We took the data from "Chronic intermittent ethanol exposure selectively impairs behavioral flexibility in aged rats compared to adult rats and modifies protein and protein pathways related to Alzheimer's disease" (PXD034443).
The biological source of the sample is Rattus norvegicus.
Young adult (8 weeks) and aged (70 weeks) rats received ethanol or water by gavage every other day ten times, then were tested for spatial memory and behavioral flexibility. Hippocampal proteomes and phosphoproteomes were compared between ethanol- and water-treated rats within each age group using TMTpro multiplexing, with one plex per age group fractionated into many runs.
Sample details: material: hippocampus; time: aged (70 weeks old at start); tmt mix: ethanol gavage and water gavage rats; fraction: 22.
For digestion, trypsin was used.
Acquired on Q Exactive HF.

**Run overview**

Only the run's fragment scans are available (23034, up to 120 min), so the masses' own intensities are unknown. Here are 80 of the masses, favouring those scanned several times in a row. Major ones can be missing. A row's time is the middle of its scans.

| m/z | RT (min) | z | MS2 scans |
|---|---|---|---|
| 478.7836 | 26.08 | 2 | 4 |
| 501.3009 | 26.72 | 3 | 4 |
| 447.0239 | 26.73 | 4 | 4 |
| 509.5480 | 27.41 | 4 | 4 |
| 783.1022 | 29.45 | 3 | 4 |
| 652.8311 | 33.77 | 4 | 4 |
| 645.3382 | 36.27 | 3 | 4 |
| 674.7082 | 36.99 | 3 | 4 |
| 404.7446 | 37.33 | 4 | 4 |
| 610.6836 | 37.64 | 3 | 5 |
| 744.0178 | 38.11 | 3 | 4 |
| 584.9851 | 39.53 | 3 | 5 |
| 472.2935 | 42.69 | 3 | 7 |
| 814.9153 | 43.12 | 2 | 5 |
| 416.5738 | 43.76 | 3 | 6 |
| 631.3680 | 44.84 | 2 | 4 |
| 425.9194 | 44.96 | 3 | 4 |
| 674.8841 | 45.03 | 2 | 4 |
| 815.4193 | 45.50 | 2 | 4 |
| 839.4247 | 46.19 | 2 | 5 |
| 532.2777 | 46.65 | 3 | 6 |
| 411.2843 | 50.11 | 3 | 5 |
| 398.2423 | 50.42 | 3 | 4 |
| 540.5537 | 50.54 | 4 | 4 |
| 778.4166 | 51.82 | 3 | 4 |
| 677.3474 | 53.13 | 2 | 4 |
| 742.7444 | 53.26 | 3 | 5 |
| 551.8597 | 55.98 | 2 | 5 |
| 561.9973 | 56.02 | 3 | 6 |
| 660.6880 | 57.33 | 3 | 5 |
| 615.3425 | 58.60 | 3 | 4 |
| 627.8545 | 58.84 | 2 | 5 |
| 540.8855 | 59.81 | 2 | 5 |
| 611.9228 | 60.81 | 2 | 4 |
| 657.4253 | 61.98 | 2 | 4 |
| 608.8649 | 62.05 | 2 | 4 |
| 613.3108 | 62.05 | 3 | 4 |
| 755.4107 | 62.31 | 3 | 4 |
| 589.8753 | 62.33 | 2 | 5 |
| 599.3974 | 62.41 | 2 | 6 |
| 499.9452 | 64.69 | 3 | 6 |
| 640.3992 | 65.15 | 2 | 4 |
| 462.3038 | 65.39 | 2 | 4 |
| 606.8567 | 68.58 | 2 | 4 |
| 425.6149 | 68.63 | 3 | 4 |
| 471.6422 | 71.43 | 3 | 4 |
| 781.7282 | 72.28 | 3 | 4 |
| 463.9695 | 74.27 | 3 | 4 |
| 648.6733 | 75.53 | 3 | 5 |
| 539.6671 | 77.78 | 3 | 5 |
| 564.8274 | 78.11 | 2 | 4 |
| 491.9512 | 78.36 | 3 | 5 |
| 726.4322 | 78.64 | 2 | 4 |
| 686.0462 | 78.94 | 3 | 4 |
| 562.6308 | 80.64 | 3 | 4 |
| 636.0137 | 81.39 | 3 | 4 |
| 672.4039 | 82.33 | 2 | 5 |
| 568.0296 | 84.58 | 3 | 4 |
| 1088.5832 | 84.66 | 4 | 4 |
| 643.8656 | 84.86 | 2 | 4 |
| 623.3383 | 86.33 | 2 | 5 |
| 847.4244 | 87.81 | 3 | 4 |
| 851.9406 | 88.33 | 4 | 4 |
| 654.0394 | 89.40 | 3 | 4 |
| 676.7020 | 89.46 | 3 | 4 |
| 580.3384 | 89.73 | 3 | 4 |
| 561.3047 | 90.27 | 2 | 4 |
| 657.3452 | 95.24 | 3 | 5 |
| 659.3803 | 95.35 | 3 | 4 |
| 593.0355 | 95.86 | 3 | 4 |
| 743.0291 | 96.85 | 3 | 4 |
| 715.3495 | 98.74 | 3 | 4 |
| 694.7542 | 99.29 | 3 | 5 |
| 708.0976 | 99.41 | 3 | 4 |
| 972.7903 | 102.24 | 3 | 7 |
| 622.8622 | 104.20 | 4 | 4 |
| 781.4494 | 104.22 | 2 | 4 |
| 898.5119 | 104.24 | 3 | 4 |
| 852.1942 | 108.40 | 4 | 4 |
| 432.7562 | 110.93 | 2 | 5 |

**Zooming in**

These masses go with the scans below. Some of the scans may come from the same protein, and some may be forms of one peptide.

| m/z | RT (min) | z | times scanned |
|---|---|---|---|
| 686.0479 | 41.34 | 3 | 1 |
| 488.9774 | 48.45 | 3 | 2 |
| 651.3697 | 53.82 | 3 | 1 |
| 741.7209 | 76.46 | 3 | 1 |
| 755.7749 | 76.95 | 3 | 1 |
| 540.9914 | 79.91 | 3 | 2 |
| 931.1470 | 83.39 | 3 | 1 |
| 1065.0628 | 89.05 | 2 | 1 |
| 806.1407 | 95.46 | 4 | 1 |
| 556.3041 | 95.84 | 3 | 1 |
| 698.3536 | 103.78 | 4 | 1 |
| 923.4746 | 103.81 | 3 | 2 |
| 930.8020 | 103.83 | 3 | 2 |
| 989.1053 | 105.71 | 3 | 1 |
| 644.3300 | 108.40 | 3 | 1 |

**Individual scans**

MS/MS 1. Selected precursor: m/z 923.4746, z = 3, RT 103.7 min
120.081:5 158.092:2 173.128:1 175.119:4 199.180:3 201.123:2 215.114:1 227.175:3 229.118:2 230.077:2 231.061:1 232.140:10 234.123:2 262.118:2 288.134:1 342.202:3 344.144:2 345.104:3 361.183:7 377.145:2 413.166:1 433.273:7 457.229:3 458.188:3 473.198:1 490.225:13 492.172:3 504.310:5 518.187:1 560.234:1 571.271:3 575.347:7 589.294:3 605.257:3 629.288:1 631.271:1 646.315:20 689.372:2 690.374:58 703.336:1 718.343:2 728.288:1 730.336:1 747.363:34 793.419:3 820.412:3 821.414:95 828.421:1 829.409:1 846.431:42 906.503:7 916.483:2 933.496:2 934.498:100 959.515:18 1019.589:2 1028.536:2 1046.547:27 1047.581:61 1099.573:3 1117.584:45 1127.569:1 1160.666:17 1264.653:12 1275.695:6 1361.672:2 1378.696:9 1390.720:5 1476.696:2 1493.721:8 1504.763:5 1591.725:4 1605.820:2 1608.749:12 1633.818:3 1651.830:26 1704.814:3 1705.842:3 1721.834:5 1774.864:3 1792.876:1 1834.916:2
Assigned peaks: 175.119 = y1+, 232.140 = y2+, 361.183 = y3+, 490.225 = y4+, 589.294 = y5+, 646.315 = y6+, 747.363 = y7+, 846.431 = y8+, 959.515 = y9+, 1046.547 = y10+, 1117.584 = y11+, 1264.653 = y12+, 1378.696 = y13+, 1493.721 = y14+, 1608.749 = y15+, 1721.834 = y16+, 1834.916 = y17+, 433.273 = b1+, 504.310 = b2+, 575.347 = b3+, 690.374 = b4+, 821.414 = b5+, 934.498 = b6+, 1047.581 = b7+, 1160.666 = b8+, 1275.695 = b9+, 1390.720 = b10+, 1504.763 = b11+, 1651.830 = b12+, 158.092 = y1-NH3+, 215.114 = y2-NH3+, 473.198 = y4-NH3+, 629.288 = y6-NH3+, 730.336 = y7-NH3+, 828.421 = y8-H2O+, 829.409 = y8-NH3+, 1028.536 = y10-H2O+, 1099.573 = y11-H2O+, 1361.672 = y13-NH3+, 1476.696 = y14-NH3+, 1591.725 = y15-NH3+, 1704.814 = y16-NH3+, 916.483 = b6-H2O+, 1633.818 = b12-H2O+, 1705.842 = b13-NH3+, 1792.876 = b14-NH3+, 793.419 = a5+, 906.503 = a6+, 1019.589 = a7+, 173.128 = int. SI-CO, 199.180 = int. IL-CO, 201.123 = int. SI, 227.175 = int. IL, 229.118 = int. LD, 230.077 = int. DN, 231.061 = int. DD, 234.123 = int. NF-CO, 262.118 = int. NF, 342.202 = int. LLD, 344.144 = int. LDD, 345.104 = int. DDN, 377.145 = int. DNF, 457.229 = int. LLDD, 458.188 = int. LDDN, 492.172 = int. DDNF, 120.081 = Imm-F
Plausible peptides:
* (tmtpro)-QAADMILLDDNFASIVTGVEEGR 99%

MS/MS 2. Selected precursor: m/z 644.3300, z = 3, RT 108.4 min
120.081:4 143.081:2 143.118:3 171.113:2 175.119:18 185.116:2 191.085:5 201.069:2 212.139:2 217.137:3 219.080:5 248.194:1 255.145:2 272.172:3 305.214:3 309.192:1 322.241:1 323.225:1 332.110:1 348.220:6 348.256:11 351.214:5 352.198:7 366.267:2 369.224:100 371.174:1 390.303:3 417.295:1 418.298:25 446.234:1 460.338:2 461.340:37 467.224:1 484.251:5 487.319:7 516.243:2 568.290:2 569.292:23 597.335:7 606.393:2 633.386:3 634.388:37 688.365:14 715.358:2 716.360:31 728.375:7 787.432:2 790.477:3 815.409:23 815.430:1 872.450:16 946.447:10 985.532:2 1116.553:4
Assigned peaks: 175.119 = y1+, 272.172 = y2+, 369.224 = y3+, 185.116 = y3++, 484.251 = y4+, 597.335 = y5+, 728.375 = y6+, 815.409 = y7+, 946.447 = y8+, 1116.553 = y10+, 418.298 = b1+, 569.292 = b2+, 716.360 = b3+, 815.430 = b4+, 872.450 = b5+, 985.532 = b6+, 255.145 = y2-NH3+, 351.214 = y3-H2O+, 352.198 = y3-NH3+, 467.224 = y4-NH3+, 390.303 = a1+, 688.365 = a3+, 787.432 = a4+, 143.118 = int. GL-CO, 171.113 = int. GL, 191.085 = int. MS-CO, 201.069 = int. MS-H2O, 219.080 = int. MS, 120.081 = Imm-F, 305.214 = tag ion
Plausible peptides:
* (tmtpro)-LC(triox)FVGLMSMIDPPR 90%

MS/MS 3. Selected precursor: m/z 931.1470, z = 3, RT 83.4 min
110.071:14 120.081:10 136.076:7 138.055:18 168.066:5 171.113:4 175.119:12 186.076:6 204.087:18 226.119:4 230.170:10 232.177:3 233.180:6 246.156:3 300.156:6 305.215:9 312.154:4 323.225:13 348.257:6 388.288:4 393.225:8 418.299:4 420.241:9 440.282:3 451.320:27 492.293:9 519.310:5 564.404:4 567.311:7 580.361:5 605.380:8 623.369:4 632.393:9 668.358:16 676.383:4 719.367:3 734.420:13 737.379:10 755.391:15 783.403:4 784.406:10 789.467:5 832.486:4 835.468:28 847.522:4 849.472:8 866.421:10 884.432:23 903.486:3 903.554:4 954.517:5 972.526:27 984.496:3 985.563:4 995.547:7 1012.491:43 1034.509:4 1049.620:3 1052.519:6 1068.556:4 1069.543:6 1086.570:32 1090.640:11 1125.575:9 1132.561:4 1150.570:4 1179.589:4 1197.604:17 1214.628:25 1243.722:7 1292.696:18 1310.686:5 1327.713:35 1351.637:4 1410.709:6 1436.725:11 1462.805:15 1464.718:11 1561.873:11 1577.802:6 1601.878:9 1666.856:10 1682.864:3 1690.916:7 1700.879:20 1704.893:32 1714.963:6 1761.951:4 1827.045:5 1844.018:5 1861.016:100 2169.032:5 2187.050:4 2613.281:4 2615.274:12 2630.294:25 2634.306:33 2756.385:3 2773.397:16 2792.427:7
Assigned peaks: 175.119 = y1+, 246.156 = y2+, 393.225 = y3+, 492.293 = y4+, 605.380 = y5+, 734.420 = y6+, 835.468 = y7+, 972.526 = y8+, 1086.570 = y9+, 1214.628 = y10+, 1327.713 = y11+, 1666.856 = y14+, 420.241 = b1+, 567.311 = b2+, 668.358 = b3+, 755.391 = b4+, 884.432 = b5+, 1012.491 = b6+, 1125.575 = b7+, 1351.637 = b9+, 1464.718 = b10+, 1577.802 = b11+, 2187.050 = b16+, 1150.570 = b17++, 1068.556 = y9-H2O+, 1069.543 = y9-NH3+, 1197.604 = y10-NH3+, 1310.686 = y11-NH3+, 737.379 = b4-H2O+, 866.421 = b5-H2O+, 2169.032 = b16-H2O+, 984.496 = a6+, 1436.725 = a10+, 110.071 = Imm-H, 120.081 = Imm-F, 305.215 = tag ion
Plausible peptides:
* (tmtpro)-DFTSEQID(-h2o)EILQNHTEIVFAR 50%
* (tmtpro)-DFTSEQIDE(-h2o)ILQNHTEIVFAR 40%
Too few site-determining ions to place the modification firmly.

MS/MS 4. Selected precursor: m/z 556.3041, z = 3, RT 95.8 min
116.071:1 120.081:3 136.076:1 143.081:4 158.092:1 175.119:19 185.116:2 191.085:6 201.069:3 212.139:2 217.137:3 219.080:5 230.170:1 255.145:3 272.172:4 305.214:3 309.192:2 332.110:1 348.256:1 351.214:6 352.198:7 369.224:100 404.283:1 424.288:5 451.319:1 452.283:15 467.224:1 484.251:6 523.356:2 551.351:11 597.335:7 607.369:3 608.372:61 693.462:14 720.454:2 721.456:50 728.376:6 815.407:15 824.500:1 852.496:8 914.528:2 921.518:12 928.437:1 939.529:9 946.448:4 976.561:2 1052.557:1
Against scan 2, the neutral mass is about 264.08 Da lighter. Shared peaks include that scan's y2+, y3+, y3++, y4+, y5+, y6+, y7+ and y8+. Shifted by that mass: scan 2's b3+ to 452.283 (b1+ here), b4+ to 551.351 (b2+ here), b5+ to 608.372 (b3+ here), b6+ to 721.456 (b4+ here).
Assigned peaks: 175.119 = y1+, 272.172 = y2+, 369.224 = y3+, 185.116 = y3++, 484.251 = y4+, 597.335 = y5+, 728.376 = y6+, 815.407 = y7+, 946.448 = y8+, 452.283 = b1+, 551.351 = b2+, 608.372 = b3+, 721.456 = b4+, 852.496 = b5+, 939.529 = b6+, 158.092 = y1-NH3+, 255.145 = y2-NH3+, 351.214 = y3-H2O+, 352.198 = y3-NH3+, 467.224 = y4-NH3+, 928.437 = y8-H2O+, 921.518 = b6-H2O+, 1052.557 = b7-H2O+, 424.288 = a1+, 523.356 = a2+, 693.462 = a4+, 824.500 = a5+, 191.085 = int. MS-CO, 201.069 = int. MS-H2O, 219.080 = int. MS, 120.081 = Imm-F, 305.214 = tag ion
Plausible peptides:
* (tmtpro)-FVGLMSMIDPPR 99%

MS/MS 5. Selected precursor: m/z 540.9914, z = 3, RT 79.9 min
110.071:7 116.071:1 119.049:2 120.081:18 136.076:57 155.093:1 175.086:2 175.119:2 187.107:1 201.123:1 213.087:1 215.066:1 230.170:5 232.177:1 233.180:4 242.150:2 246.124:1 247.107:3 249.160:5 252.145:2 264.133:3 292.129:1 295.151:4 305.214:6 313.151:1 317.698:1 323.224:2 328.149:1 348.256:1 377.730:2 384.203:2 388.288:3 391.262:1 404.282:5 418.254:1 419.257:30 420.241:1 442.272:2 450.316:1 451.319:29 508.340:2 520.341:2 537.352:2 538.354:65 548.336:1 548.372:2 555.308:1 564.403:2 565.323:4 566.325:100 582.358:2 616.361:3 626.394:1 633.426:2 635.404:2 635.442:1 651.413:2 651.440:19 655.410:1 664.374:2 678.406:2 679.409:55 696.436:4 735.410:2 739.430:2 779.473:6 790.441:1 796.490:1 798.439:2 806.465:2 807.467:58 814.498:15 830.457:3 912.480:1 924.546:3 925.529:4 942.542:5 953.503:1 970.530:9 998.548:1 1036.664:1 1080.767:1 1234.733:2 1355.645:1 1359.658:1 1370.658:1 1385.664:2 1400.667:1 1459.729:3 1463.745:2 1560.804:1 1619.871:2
Assigned peaks: 451.319 = y1+, 538.354 = y2+, 651.440 = y3+, 814.498 = y4+, 419.257 = b1+, 566.325 = b2+, 679.409 = b3+, 807.467 = b4+, 970.530 = b5+, 520.341 = y2-H2O+, 633.426 = y3-H2O+, 796.490 = y4-H2O+, 924.546 = y5-H2O+, 925.529 = y5-NH3+, 790.441 = b4-NH3+, 953.503 = b5-NH3+, 391.262 = a1+, 651.413 = a3+, 779.473 = a4+, 942.542 = a5+, 201.123 = int. LS, 242.150 = int. IQ, 264.133 = int. QY-CO, 292.129 = int. QY, 120.081 = Imm-F, 136.076 = Imm-Y, 305.214 = tag ion
Plausible peptides:
* (tmtpro)-NFIQYLSK(tmtpro) 99%

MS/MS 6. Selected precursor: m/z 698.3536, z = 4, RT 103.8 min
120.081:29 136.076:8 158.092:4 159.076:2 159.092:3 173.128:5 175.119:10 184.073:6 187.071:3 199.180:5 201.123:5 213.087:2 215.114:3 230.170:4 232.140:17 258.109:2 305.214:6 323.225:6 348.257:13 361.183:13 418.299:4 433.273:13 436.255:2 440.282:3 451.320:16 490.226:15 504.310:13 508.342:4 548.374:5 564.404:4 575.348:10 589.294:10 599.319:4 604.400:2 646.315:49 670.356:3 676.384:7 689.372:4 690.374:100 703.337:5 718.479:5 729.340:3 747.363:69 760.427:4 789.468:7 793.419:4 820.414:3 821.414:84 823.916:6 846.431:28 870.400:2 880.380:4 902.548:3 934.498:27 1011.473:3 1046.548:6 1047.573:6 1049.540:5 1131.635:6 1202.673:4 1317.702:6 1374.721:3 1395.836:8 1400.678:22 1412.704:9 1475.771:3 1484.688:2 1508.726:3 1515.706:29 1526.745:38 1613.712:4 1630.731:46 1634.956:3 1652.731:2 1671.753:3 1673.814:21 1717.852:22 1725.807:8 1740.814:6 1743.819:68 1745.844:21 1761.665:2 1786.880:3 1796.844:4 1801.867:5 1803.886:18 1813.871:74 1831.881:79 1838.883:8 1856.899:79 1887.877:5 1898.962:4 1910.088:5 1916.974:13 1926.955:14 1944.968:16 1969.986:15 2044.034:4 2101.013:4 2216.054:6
Against scan 1, the neutral mass is about 21.98 Da heavier. Recurring here: that scan's y2+, y3+, y4+, y5+, y6+, y7+, y8+ and y10+. Moved by the same mass: that scan's b10+ to 1412.704, b11+ to 1526.745, b12+ to 1673.814, y15+ to 1630.731, y16+ to 1743.819.
Assigned peaks: 175.119 = y1+, 232.140 = y2+, 361.183 = y3+, 490.226 = y4+, 589.294 = y5+, 646.315 = y6+, 747.363 = y7+, 846.431 = y8+, 1046.548 = y10+, 1630.731 = y15+, 1743.819 = y16+, 1856.899 = y17+, 1969.986 = y18+, 2101.013 = y19+, 2216.054 = y20+, 433.273 = b1+, 504.310 = b2+, 575.348 = b3+, 690.374 = b4+, 821.414 = b5+, 934.498 = b6+, 1412.704 = b10+, 1526.745 = b11+, 1673.814 = b12+, 1831.881 = b14+, 1944.968 = b15+, 2044.034 = b16+, 158.092 = y1-NH3+, 215.114 = y2-NH3+, 1613.712 = y15-NH3+, 1725.807 = y16-H2O+, 1838.883 = y17-H2O+, 1508.726 = b11-H2O+, 1813.871 = b14-H2O+, 1926.955 = b15-H2O+, 793.419 = a5+, 1803.886 = a14+, 1916.974 = a15+, 159.076 = int. AS, 173.128 = int. SI-CO, 187.071 = int. AD, 201.123 = int. SI, 258.109 = int. AAD, 120.081 = Imm-F, 305.214 = tag ion
Plausible peptides:
* (tmtpro)-QAADMILLDDNFASIVTGVEEGR and a sodium ion in place of a proton (+21.982 Da), position not fixed by the fragments 90%

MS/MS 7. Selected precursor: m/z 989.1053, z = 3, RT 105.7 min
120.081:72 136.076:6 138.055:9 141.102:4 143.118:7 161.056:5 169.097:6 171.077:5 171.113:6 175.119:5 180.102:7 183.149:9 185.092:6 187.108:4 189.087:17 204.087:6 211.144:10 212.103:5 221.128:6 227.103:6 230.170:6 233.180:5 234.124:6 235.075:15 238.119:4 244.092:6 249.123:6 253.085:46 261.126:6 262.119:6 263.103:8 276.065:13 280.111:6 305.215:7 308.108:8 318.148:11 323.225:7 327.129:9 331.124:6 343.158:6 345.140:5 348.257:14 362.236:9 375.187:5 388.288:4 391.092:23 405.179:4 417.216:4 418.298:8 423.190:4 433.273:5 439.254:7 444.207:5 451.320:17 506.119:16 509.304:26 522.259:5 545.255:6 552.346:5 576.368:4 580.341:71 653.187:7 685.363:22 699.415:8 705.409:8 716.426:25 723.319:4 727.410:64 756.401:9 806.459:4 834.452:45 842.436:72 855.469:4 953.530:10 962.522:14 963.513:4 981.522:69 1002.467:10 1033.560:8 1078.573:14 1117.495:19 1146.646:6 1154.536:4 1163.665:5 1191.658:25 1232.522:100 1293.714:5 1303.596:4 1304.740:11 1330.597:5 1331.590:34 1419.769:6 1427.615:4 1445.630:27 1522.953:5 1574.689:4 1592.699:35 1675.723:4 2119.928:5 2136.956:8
Assigned peaks: 253.085 = y2+, 423.190 = y4+, 522.259 = y5+, 362.236 = b1+, 509.304 = b2+, 580.341 = b3+, 727.410 = b4+, 842.436 = b5+, 1002.467 = b6+, 1117.495 = b7+, 1232.522 = b8+, 1331.590 = b9+, 1445.630 = b10+, 1592.699 = b11+, 2136.956 = b16+, 189.087 = y2-CH4SO+, 235.075 = y2-H2O+, 405.179 = y4-H2O+, 1427.615 = b10-H2O+, 1574.689 = b11-H2O+, 2119.928 = b16-NH3+, 552.346 = a3+, 699.415 = a4+, 1303.596 = a9+, 143.118 = int. GL-CO, 171.113 = int. GL, 221.128 = int. FT-CO, 234.124 = int. NF-CO, 249.123 = int. FT, 261.126 = int. LM(ox), 262.119 = int. NF, 263.103 = int. FD, 276.065 = int. DC(cam), 280.111 = int. C(cam)F-CO, 308.108 = int. C(cam)F, 318.148 = int. GLM(ox), 331.124 = int. TDN, 343.158 = int. DNL, 391.092 = int. DC(cam)D, 417.216 = int. VGLM(ox), 444.207 = int. TDNL, 506.119 = int. DC(cam)DD, 120.081 = Imm-F, 305.215 = tag ion
Plausible peptides:
* (tmtpro)-GFAFDC(cam)DDVNFTTDNLC(cam)FVGLM(ox)S 99%

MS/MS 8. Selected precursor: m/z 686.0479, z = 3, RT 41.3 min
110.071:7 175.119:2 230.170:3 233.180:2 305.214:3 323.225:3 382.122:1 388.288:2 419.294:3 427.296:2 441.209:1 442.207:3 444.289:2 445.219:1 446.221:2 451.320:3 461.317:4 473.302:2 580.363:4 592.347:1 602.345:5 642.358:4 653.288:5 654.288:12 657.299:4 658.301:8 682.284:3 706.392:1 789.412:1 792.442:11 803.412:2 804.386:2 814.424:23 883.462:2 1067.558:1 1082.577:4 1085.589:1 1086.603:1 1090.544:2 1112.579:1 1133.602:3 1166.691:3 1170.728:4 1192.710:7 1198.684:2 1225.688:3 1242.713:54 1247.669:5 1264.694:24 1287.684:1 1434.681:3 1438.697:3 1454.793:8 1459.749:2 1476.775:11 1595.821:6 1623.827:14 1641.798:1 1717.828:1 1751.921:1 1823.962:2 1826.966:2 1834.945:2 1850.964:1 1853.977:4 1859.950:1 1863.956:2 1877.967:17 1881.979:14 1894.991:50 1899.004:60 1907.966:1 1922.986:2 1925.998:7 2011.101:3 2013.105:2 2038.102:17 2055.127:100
Assigned peaks: 451.320 = y1+, 580.363 = y2+, 814.424 = y4+, 1595.821 = y11+, 461.317 = b1+, 1242.713 = b8+, 1476.775 = b10+, 803.412 = b11++, 789.412 = y11-H2O++, 1225.688 = b8-NH3+, 1459.749 = b10-NH3+, 305.214 = tag ion
Plausible peptides:
* (tmtpro)-RPQVTLQDPDEK(tmtpro), carrying a sodium ion in place of a proton (+21.982 Da) at an undetermined site 25%
* something unlisted 75%

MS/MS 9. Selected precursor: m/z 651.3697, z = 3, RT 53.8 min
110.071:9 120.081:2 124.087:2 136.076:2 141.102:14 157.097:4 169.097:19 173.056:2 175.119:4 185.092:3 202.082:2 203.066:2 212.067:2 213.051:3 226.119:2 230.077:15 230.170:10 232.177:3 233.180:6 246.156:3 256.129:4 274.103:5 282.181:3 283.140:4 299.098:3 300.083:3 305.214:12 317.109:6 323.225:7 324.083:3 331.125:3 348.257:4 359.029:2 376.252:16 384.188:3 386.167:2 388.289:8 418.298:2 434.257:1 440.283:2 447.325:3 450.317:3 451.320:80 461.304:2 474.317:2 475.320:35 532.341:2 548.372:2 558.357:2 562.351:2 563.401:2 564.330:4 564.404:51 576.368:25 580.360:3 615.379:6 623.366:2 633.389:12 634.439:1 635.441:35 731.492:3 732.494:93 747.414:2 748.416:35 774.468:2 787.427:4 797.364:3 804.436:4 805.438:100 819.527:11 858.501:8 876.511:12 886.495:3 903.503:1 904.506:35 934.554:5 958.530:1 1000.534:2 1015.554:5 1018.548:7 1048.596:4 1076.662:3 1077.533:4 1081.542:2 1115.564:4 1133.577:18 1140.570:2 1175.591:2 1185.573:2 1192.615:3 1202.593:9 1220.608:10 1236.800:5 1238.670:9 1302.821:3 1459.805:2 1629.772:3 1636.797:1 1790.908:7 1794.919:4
Assigned peaks: 451.320 = y1+, 564.404 = y2+, 635.441 = y3+, 732.494 = y4+, 819.527 = y5+, 934.554 = y6+, 1048.596 = y7+, 376.252 = b1+, 475.320 = b2+, 576.368 = b3+, 633.389 = b4+, 748.416 = b5+, 805.438 = b6+, 904.506 = b7+, 1018.548 = b8+, 1133.577 = b9+, 1220.608 = b10+, 558.357 = b3-H2O+, 615.379 = b4-H2O+, 787.427 = b6-H2O+, 886.495 = b7-H2O+, 1000.534 = b8-H2O+, 1115.564 = b9-H2O+, 1202.593 = b10-H2O+, 348.257 = a1+, 447.325 = a2+, 548.372 = a3+, 876.511 = a7+, 1192.615 = a10+, 141.102 = int. PA-CO, 157.097 = int. GV, 169.097 = int. PA, 173.056 = int. GD, 185.092 = int. SP, 202.082 = int. ND-CO, 203.066 = int. DS, 230.077 = int. ND, 256.129 = int. SPA, 274.103 = int. TGD, 282.181 = int. PAL, 299.098 = int. NDS-H2O, 317.109 = int. NDS, 331.125 = int. TGDG, 386.167 = int. DGVN, 305.214 = tag ion
Plausible peptides:
* (tmtpro)-AVTGDGVNDSPALK(tmtpro) 99%

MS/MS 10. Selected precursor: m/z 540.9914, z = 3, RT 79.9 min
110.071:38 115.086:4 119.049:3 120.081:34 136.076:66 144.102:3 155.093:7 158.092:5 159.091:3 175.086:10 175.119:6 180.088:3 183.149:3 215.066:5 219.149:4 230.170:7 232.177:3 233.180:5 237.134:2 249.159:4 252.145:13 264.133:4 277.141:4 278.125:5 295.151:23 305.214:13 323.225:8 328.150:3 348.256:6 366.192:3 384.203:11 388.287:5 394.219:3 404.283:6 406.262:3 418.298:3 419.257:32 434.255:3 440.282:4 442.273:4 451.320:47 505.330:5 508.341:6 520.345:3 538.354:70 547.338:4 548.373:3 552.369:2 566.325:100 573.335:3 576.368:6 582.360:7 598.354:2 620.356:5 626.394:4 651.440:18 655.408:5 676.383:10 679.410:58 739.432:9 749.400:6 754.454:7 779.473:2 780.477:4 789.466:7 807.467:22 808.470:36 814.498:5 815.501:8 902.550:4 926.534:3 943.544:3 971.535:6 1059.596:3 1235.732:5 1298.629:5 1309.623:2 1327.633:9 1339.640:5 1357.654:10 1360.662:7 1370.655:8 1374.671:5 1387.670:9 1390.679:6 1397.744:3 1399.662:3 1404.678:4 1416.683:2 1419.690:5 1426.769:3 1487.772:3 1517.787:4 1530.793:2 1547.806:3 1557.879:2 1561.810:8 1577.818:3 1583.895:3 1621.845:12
The same precursor as scan 5 and at about the same time. Shared peaks include that scan's b1+, b2+, b3+, b4+, y1+, y2+, y3+ and y4+.
Assigned peaks: 451.320 = y1+, 538.354 = y2+, 651.440 = y3+, 814.498 = y4+, 419.257 = b1+, 566.325 = b2+, 679.410 = b3+, 807.467 = b4+, 520.345 = y2-H2O+, 779.473 = a4+, 120.081 = Imm-F, 136.076 = Imm-Y, 305.214 = tag ion
Plausible peptides:
* (tmtpro)-NFIQYLSK(tmtpro) 99%

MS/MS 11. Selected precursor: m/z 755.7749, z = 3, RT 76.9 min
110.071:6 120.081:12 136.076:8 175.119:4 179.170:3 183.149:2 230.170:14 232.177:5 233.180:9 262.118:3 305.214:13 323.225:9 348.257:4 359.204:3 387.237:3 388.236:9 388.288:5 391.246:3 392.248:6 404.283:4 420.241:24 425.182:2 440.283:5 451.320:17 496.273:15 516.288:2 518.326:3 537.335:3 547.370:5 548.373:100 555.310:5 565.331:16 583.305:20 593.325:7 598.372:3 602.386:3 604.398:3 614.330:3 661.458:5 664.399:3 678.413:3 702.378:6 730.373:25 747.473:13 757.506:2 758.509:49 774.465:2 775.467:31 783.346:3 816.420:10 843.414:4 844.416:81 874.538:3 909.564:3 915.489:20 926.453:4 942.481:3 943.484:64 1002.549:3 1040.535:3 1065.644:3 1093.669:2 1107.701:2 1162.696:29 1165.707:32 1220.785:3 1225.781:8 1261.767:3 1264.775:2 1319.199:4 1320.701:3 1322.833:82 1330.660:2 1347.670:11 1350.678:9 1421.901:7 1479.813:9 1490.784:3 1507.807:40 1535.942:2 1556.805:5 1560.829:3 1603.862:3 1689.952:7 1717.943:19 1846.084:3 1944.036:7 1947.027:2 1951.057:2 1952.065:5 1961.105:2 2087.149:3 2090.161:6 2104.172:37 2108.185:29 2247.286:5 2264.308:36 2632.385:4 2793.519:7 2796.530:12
Assigned peaks: no assignments
Plausible peptides: no confident match

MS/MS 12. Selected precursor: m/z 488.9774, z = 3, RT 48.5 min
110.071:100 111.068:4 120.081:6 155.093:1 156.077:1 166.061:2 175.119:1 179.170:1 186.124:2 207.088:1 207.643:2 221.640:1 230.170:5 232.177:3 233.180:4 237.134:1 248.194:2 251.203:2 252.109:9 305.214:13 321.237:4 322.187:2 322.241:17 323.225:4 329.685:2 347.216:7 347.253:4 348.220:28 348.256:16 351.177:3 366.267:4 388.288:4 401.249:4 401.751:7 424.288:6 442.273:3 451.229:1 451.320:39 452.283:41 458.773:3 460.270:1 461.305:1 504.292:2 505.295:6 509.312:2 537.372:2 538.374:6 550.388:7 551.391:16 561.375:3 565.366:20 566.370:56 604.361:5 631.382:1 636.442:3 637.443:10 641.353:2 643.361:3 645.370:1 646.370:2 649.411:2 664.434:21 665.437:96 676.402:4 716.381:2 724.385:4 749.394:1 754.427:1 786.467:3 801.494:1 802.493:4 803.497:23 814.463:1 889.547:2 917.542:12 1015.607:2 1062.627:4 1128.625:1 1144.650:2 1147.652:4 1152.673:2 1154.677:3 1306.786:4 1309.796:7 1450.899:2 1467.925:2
Assigned peaks: 451.320 = y1+, 550.388 = y2+, 452.283 = b1+, 565.366 = b2+, 664.434 = b3+, 801.494 = b4+, 401.249 = b4++, 442.273 = y5-NH3++, 424.288 = a1+, 537.372 = a2+, 636.442 = a3+, 351.177 = int. VHN, 110.071 = Imm-H, 120.081 = Imm-F, 305.214 = tag ion
Plausible peptides:
* (tmtpro)-FLVHNVK(tmtpro) 99%

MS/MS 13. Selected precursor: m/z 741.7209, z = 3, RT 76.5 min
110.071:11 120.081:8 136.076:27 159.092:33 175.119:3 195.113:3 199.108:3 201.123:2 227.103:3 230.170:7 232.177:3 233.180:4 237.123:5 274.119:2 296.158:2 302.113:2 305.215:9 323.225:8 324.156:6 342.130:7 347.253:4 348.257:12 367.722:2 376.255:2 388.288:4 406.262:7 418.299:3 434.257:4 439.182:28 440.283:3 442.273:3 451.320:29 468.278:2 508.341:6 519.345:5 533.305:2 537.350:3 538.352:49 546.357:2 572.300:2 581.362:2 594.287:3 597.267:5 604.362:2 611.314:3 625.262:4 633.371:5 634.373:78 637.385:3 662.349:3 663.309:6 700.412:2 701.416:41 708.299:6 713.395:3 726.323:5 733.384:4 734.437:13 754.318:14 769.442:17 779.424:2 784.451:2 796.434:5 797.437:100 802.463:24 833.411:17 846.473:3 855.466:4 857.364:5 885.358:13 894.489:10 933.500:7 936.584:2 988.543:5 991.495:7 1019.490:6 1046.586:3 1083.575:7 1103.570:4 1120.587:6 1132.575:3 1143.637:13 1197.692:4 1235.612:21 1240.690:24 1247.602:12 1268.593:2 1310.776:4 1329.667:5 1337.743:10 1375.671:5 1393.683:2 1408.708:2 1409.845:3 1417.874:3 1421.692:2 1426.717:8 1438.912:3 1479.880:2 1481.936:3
Assigned peaks: 451.320 = y1+, 538.352 = y2+, 701.416 = y3+, 802.463 = y4+, 988.543 = y5+, 1103.570 = y6+, 1329.667 = y8+, 1426.717 = y9+, 406.262 = b1+, 519.345 = b2+, 634.373 = b3+, 797.437 = b4+, 894.489 = b5+, 1120.587 = b7+, 1235.612 = b8+, 1421.692 = b9+, 784.451 = y4-H2O+, 1408.708 = y9-H2O+, 779.424 = b4-H2O+, 769.442 = a4+, 195.113 = int. PP, 199.108 = int. PE-CO, 227.103 = int. PE, 274.119 = int. DW-CO, 302.113 = int. DW, 324.156 = int. PPE, 342.130 = int. PED, 439.182 = int. PPED, 625.262 = int. PPEDW, 136.076 = Imm-Y, 159.092 = Imm-W, 305.215 = tag ion
Plausible peptides:
* (tmtpro)-TLDYPPEDWTYSK(tmtpro) 99%

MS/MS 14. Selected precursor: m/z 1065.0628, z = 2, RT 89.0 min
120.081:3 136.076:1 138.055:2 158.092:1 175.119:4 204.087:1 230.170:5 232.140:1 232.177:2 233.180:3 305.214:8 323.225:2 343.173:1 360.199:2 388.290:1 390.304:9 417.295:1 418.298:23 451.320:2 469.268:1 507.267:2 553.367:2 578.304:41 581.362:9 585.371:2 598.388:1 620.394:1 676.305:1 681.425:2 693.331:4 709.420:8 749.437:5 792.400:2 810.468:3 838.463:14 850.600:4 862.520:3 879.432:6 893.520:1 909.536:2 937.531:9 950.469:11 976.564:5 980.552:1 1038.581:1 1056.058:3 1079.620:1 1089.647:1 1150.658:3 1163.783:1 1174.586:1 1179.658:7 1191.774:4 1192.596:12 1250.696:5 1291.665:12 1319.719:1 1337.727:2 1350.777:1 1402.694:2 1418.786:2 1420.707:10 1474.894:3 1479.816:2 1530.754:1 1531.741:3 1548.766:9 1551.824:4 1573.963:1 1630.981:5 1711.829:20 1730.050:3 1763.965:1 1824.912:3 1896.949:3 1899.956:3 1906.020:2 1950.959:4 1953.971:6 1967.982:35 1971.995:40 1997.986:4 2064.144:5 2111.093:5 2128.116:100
Assigned peaks: 175.119 = y1+, 232.140 = y2+, 360.199 = y3+, 507.267 = y4+, 578.304 = y5+, 693.331 = y6+, 792.400 = y7+, 879.432 = y8+, 950.469 = y9+, 1192.596 = y11+, 1291.665 = y12+, 1420.707 = y13+, 1548.766 = y14+, 1711.829 = y15+, 418.298 = b1+, 581.362 = b2+, 709.420 = b3+, 838.463 = b4+, 937.531 = b5+, 1179.658 = b7+, 1250.696 = b8+, 1337.727 = b9+, 1551.824 = b11+, 158.092 = y1-NH3+, 343.173 = y3-NH3+, 676.305 = y6-NH3+, 1174.586 = y11-H2O+, 1402.694 = y13-H2O+, 1530.754 = y14-H2O+, 1531.741 = y14-NH3+, 1319.719 = b9-H2O+, 1418.786 = b10-H2O+, 390.304 = a1+, 553.367 = a2+, 681.425 = a3+, 810.468 = a4+, 909.536 = a5+, 1056.058 = precursor-H2O++, 120.081 = Imm-F, 136.076 = Imm-Y, 305.214 = tag ion
Plausible peptides:
* (tmtpro)-LYQEVEIASVDAFQGR 99%

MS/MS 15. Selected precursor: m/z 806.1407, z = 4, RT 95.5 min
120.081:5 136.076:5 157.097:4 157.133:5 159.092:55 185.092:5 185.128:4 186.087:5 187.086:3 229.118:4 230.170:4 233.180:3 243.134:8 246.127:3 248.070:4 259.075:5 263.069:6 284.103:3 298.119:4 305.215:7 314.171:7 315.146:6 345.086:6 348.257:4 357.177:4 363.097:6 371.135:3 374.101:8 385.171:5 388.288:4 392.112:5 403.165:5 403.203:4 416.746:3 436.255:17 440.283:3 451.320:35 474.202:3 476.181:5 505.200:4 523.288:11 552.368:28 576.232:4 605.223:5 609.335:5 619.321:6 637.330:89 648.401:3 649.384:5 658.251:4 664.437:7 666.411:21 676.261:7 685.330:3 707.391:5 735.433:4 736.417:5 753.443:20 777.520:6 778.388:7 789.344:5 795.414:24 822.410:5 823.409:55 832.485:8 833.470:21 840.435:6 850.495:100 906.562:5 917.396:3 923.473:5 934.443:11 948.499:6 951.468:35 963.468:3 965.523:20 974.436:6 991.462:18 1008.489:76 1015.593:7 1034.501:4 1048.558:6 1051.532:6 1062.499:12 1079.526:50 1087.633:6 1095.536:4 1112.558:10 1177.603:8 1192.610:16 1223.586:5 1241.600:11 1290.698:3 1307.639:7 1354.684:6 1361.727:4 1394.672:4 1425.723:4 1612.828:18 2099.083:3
Assigned peaks: 451.320 = y1+, 552.368 = y2+, 666.411 = y3+, 753.443 = y4+, 850.495 = y5+, 965.523 = y6+, 1112.558 = y7+, 1241.600 = y8+, 1354.684 = y9+, 1425.723 = y10+, 436.255 = b1+, 523.288 = b2+, 637.330 = b3+, 823.409 = b4+, 951.468 = b5+, 1008.489 = b6+, 1079.526 = b7+, 1192.610 = b8+, 1307.639 = b9+, 1394.672 = b10+, 648.401 = y3-H2O+, 649.384 = y3-NH3+, 735.433 = y4-H2O+, 736.417 = y4-NH3+, 832.485 = y5-H2O+, 833.470 = y5-NH3+, 416.746 = y5-H2O++, 948.499 = y6-NH3+, 1048.558 = y7-CH4SO+, 1095.536 = y7-NH3+, 1177.603 = y8-CH4SO+, 1223.586 = y8-H2O+, 1361.727 = y10-CH4SO+, 619.321 = b3-H2O+, 934.443 = b5-NH3+, 991.462 = b6-NH3+, 1062.499 = b7-NH3+, 609.335 = a3+, 795.414 = a4+, 923.473 = a5+, 1051.532 = a7+, 157.097 = int. PS-CO, 157.133 = int. AI-CO, 185.092 = int. PS, 185.128 = int. AI, 186.087 = int. QG, 229.118 = int. ID, 243.134 = int. LE, 248.070 = int. SC(cam), 263.069 = int. M(ox)D, 314.171 = int. LEA, 315.146 = int. WQ, 345.086 = int. DSC(cam)-H2O, 357.177 = int. GAID, 363.097 = int. DSC(cam), 374.101 = int. EM(ox)D-H2O, 392.112 = int. EM(ox)D, 403.165 = int. C(cam)LE, 474.202 = int. C(cam)LEA, 476.181 = int. IDSC(cam), 505.200 = int. LEM(ox)D, 159.092 = Imm-W, 305.215 = tag ion
Plausible peptides:
* (tmtpro)-MSNWQGAIDSC(cam)LEALEM(ox)DPSNTK(tmtpro) 99%

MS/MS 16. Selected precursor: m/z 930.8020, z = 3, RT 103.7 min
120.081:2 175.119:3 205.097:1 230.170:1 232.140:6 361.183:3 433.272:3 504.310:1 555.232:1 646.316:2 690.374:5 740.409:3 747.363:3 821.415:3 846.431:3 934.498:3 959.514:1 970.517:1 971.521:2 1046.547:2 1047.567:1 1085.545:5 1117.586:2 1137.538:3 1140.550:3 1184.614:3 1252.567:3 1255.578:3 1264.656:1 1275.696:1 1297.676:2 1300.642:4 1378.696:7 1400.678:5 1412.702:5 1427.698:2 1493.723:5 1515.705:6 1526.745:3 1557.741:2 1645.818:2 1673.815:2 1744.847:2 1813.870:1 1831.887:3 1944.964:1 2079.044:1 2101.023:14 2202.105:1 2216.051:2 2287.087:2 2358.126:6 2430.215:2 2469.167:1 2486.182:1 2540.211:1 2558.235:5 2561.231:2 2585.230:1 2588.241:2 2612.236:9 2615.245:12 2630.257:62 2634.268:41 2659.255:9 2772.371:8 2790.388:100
The same neutral mass as scan 6, in a different charge state and at about the same time. Recurring here: scan 6's y2+, y3+, y6+, y7+, y8+, y10+, y19+ and y20+.
Assigned peaks: 175.119 = y1+, 232.140 = y2+, 361.183 = y3+, 646.316 = y6+, 747.363 = y7+, 846.431 = y8+, 959.514 = y9+, 1046.547 = y10+, 1117.586 = y11+, 1264.656 = y12+, 1378.696 = y13+, 1493.723 = y14+, 2101.023 = y19+, 2216.051 = y20+, 2287.087 = y21+, 2358.126 = y22+, 433.272 = b1+, 504.310 = b2+, 690.374 = b4+, 821.415 = b5+, 934.498 = b6+, 1297.676 = b9+, 1412.702 = b10+, 1526.745 = b11+, 1673.815 = b12+, 1744.847 = b13+, 1831.887 = b14+, 1944.964 = b15+, 2202.105 = b18+, 2430.215 = b20+, 1813.870 = b14-H2O+, 1645.818 = a12+, 2790.388 = precursor+, 120.081 = Imm-F
Plausible peptides:
* (tmtpro)-QAADMILLDDNFASIVTGVEEGR + a sodium ion in place of a proton (+21.982 Da) (site open) 90%

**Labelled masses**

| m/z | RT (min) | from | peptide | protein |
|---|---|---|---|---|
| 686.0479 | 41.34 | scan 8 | (tmtpro)-RPQVTLQDPDEK(tmtpro) plus a sodium ion in place of a proton (+21.982 Da), site not determined (only a guess) | Cyb5r1, if the peptide is right |
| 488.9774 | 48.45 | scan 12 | (tmtpro)-FLVHNVK(tmtpro) | Rpl32 |
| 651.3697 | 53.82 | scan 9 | (tmtpro)-AVTGDGVNDSPALK(tmtpro) | Atp1a3 (or a close relative) |
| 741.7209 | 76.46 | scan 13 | (tmtpro)-TLDYPPEDWTYSK(tmtpro) | Cyb5r1 |
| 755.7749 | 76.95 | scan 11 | unknown | - |
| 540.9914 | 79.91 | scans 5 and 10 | (tmtpro)-NFIQYLSK(tmtpro) | Skic3 |
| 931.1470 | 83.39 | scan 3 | (tmtpro)-DFTSEQID(-h2o)EILQNHTEIVFAR (site uncertain) | Atp1a3 |
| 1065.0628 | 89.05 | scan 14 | (tmtpro)-LYQEVEIASVDAFQGR | Upf1 |
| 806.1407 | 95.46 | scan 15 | (tmtpro)-MSNWQGAIDSC(cam)LEALEM(ox)DPSNTK(tmtpro) | Ppid |
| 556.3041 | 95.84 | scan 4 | (tmtpro)-FVGLMSMIDPPR | Atp1a3 (or a close relative) |
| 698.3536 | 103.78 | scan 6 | (tmtpro)-QAADMILLDDNFASIVTGVEEGR with a sodium ion in place of a proton (+21.982 Da) (unlocalised) | Atp1a3 (or a close relative) |
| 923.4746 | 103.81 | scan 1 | (tmtpro)-QAADMILLDDNFASIVTGVEEGR | Atp1a3 (or a close relative) |
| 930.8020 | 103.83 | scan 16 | (tmtpro)-QAADMILLDDNFASIVTGVEEGR with a sodium ion in place of a proton (+21.982 Da); the site is not settled | Atp1a3 (or a close relative) |
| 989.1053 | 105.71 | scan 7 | (tmtpro)-GFAFDC(cam)DDVNFTTDNLC(cam)FVGLM(ox)S | Atp1a3 |
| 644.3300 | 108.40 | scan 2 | (tmtpro)-LC(triox)FVGLMSMIDPPR | Atp1a3 (or a close relative) |

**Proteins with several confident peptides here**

- Scans 1, 2, 3, 4, 6, 7, 9 and 16: 6 peptides of Sodium/potassium-transporting ATPase subunit alpha-3 (Atp1a3, P06687). These scans cover residues 558-586, 662-682, 703-716 and 734-756 of its 1013 residues. 4 of the peptides could also come from a close relative.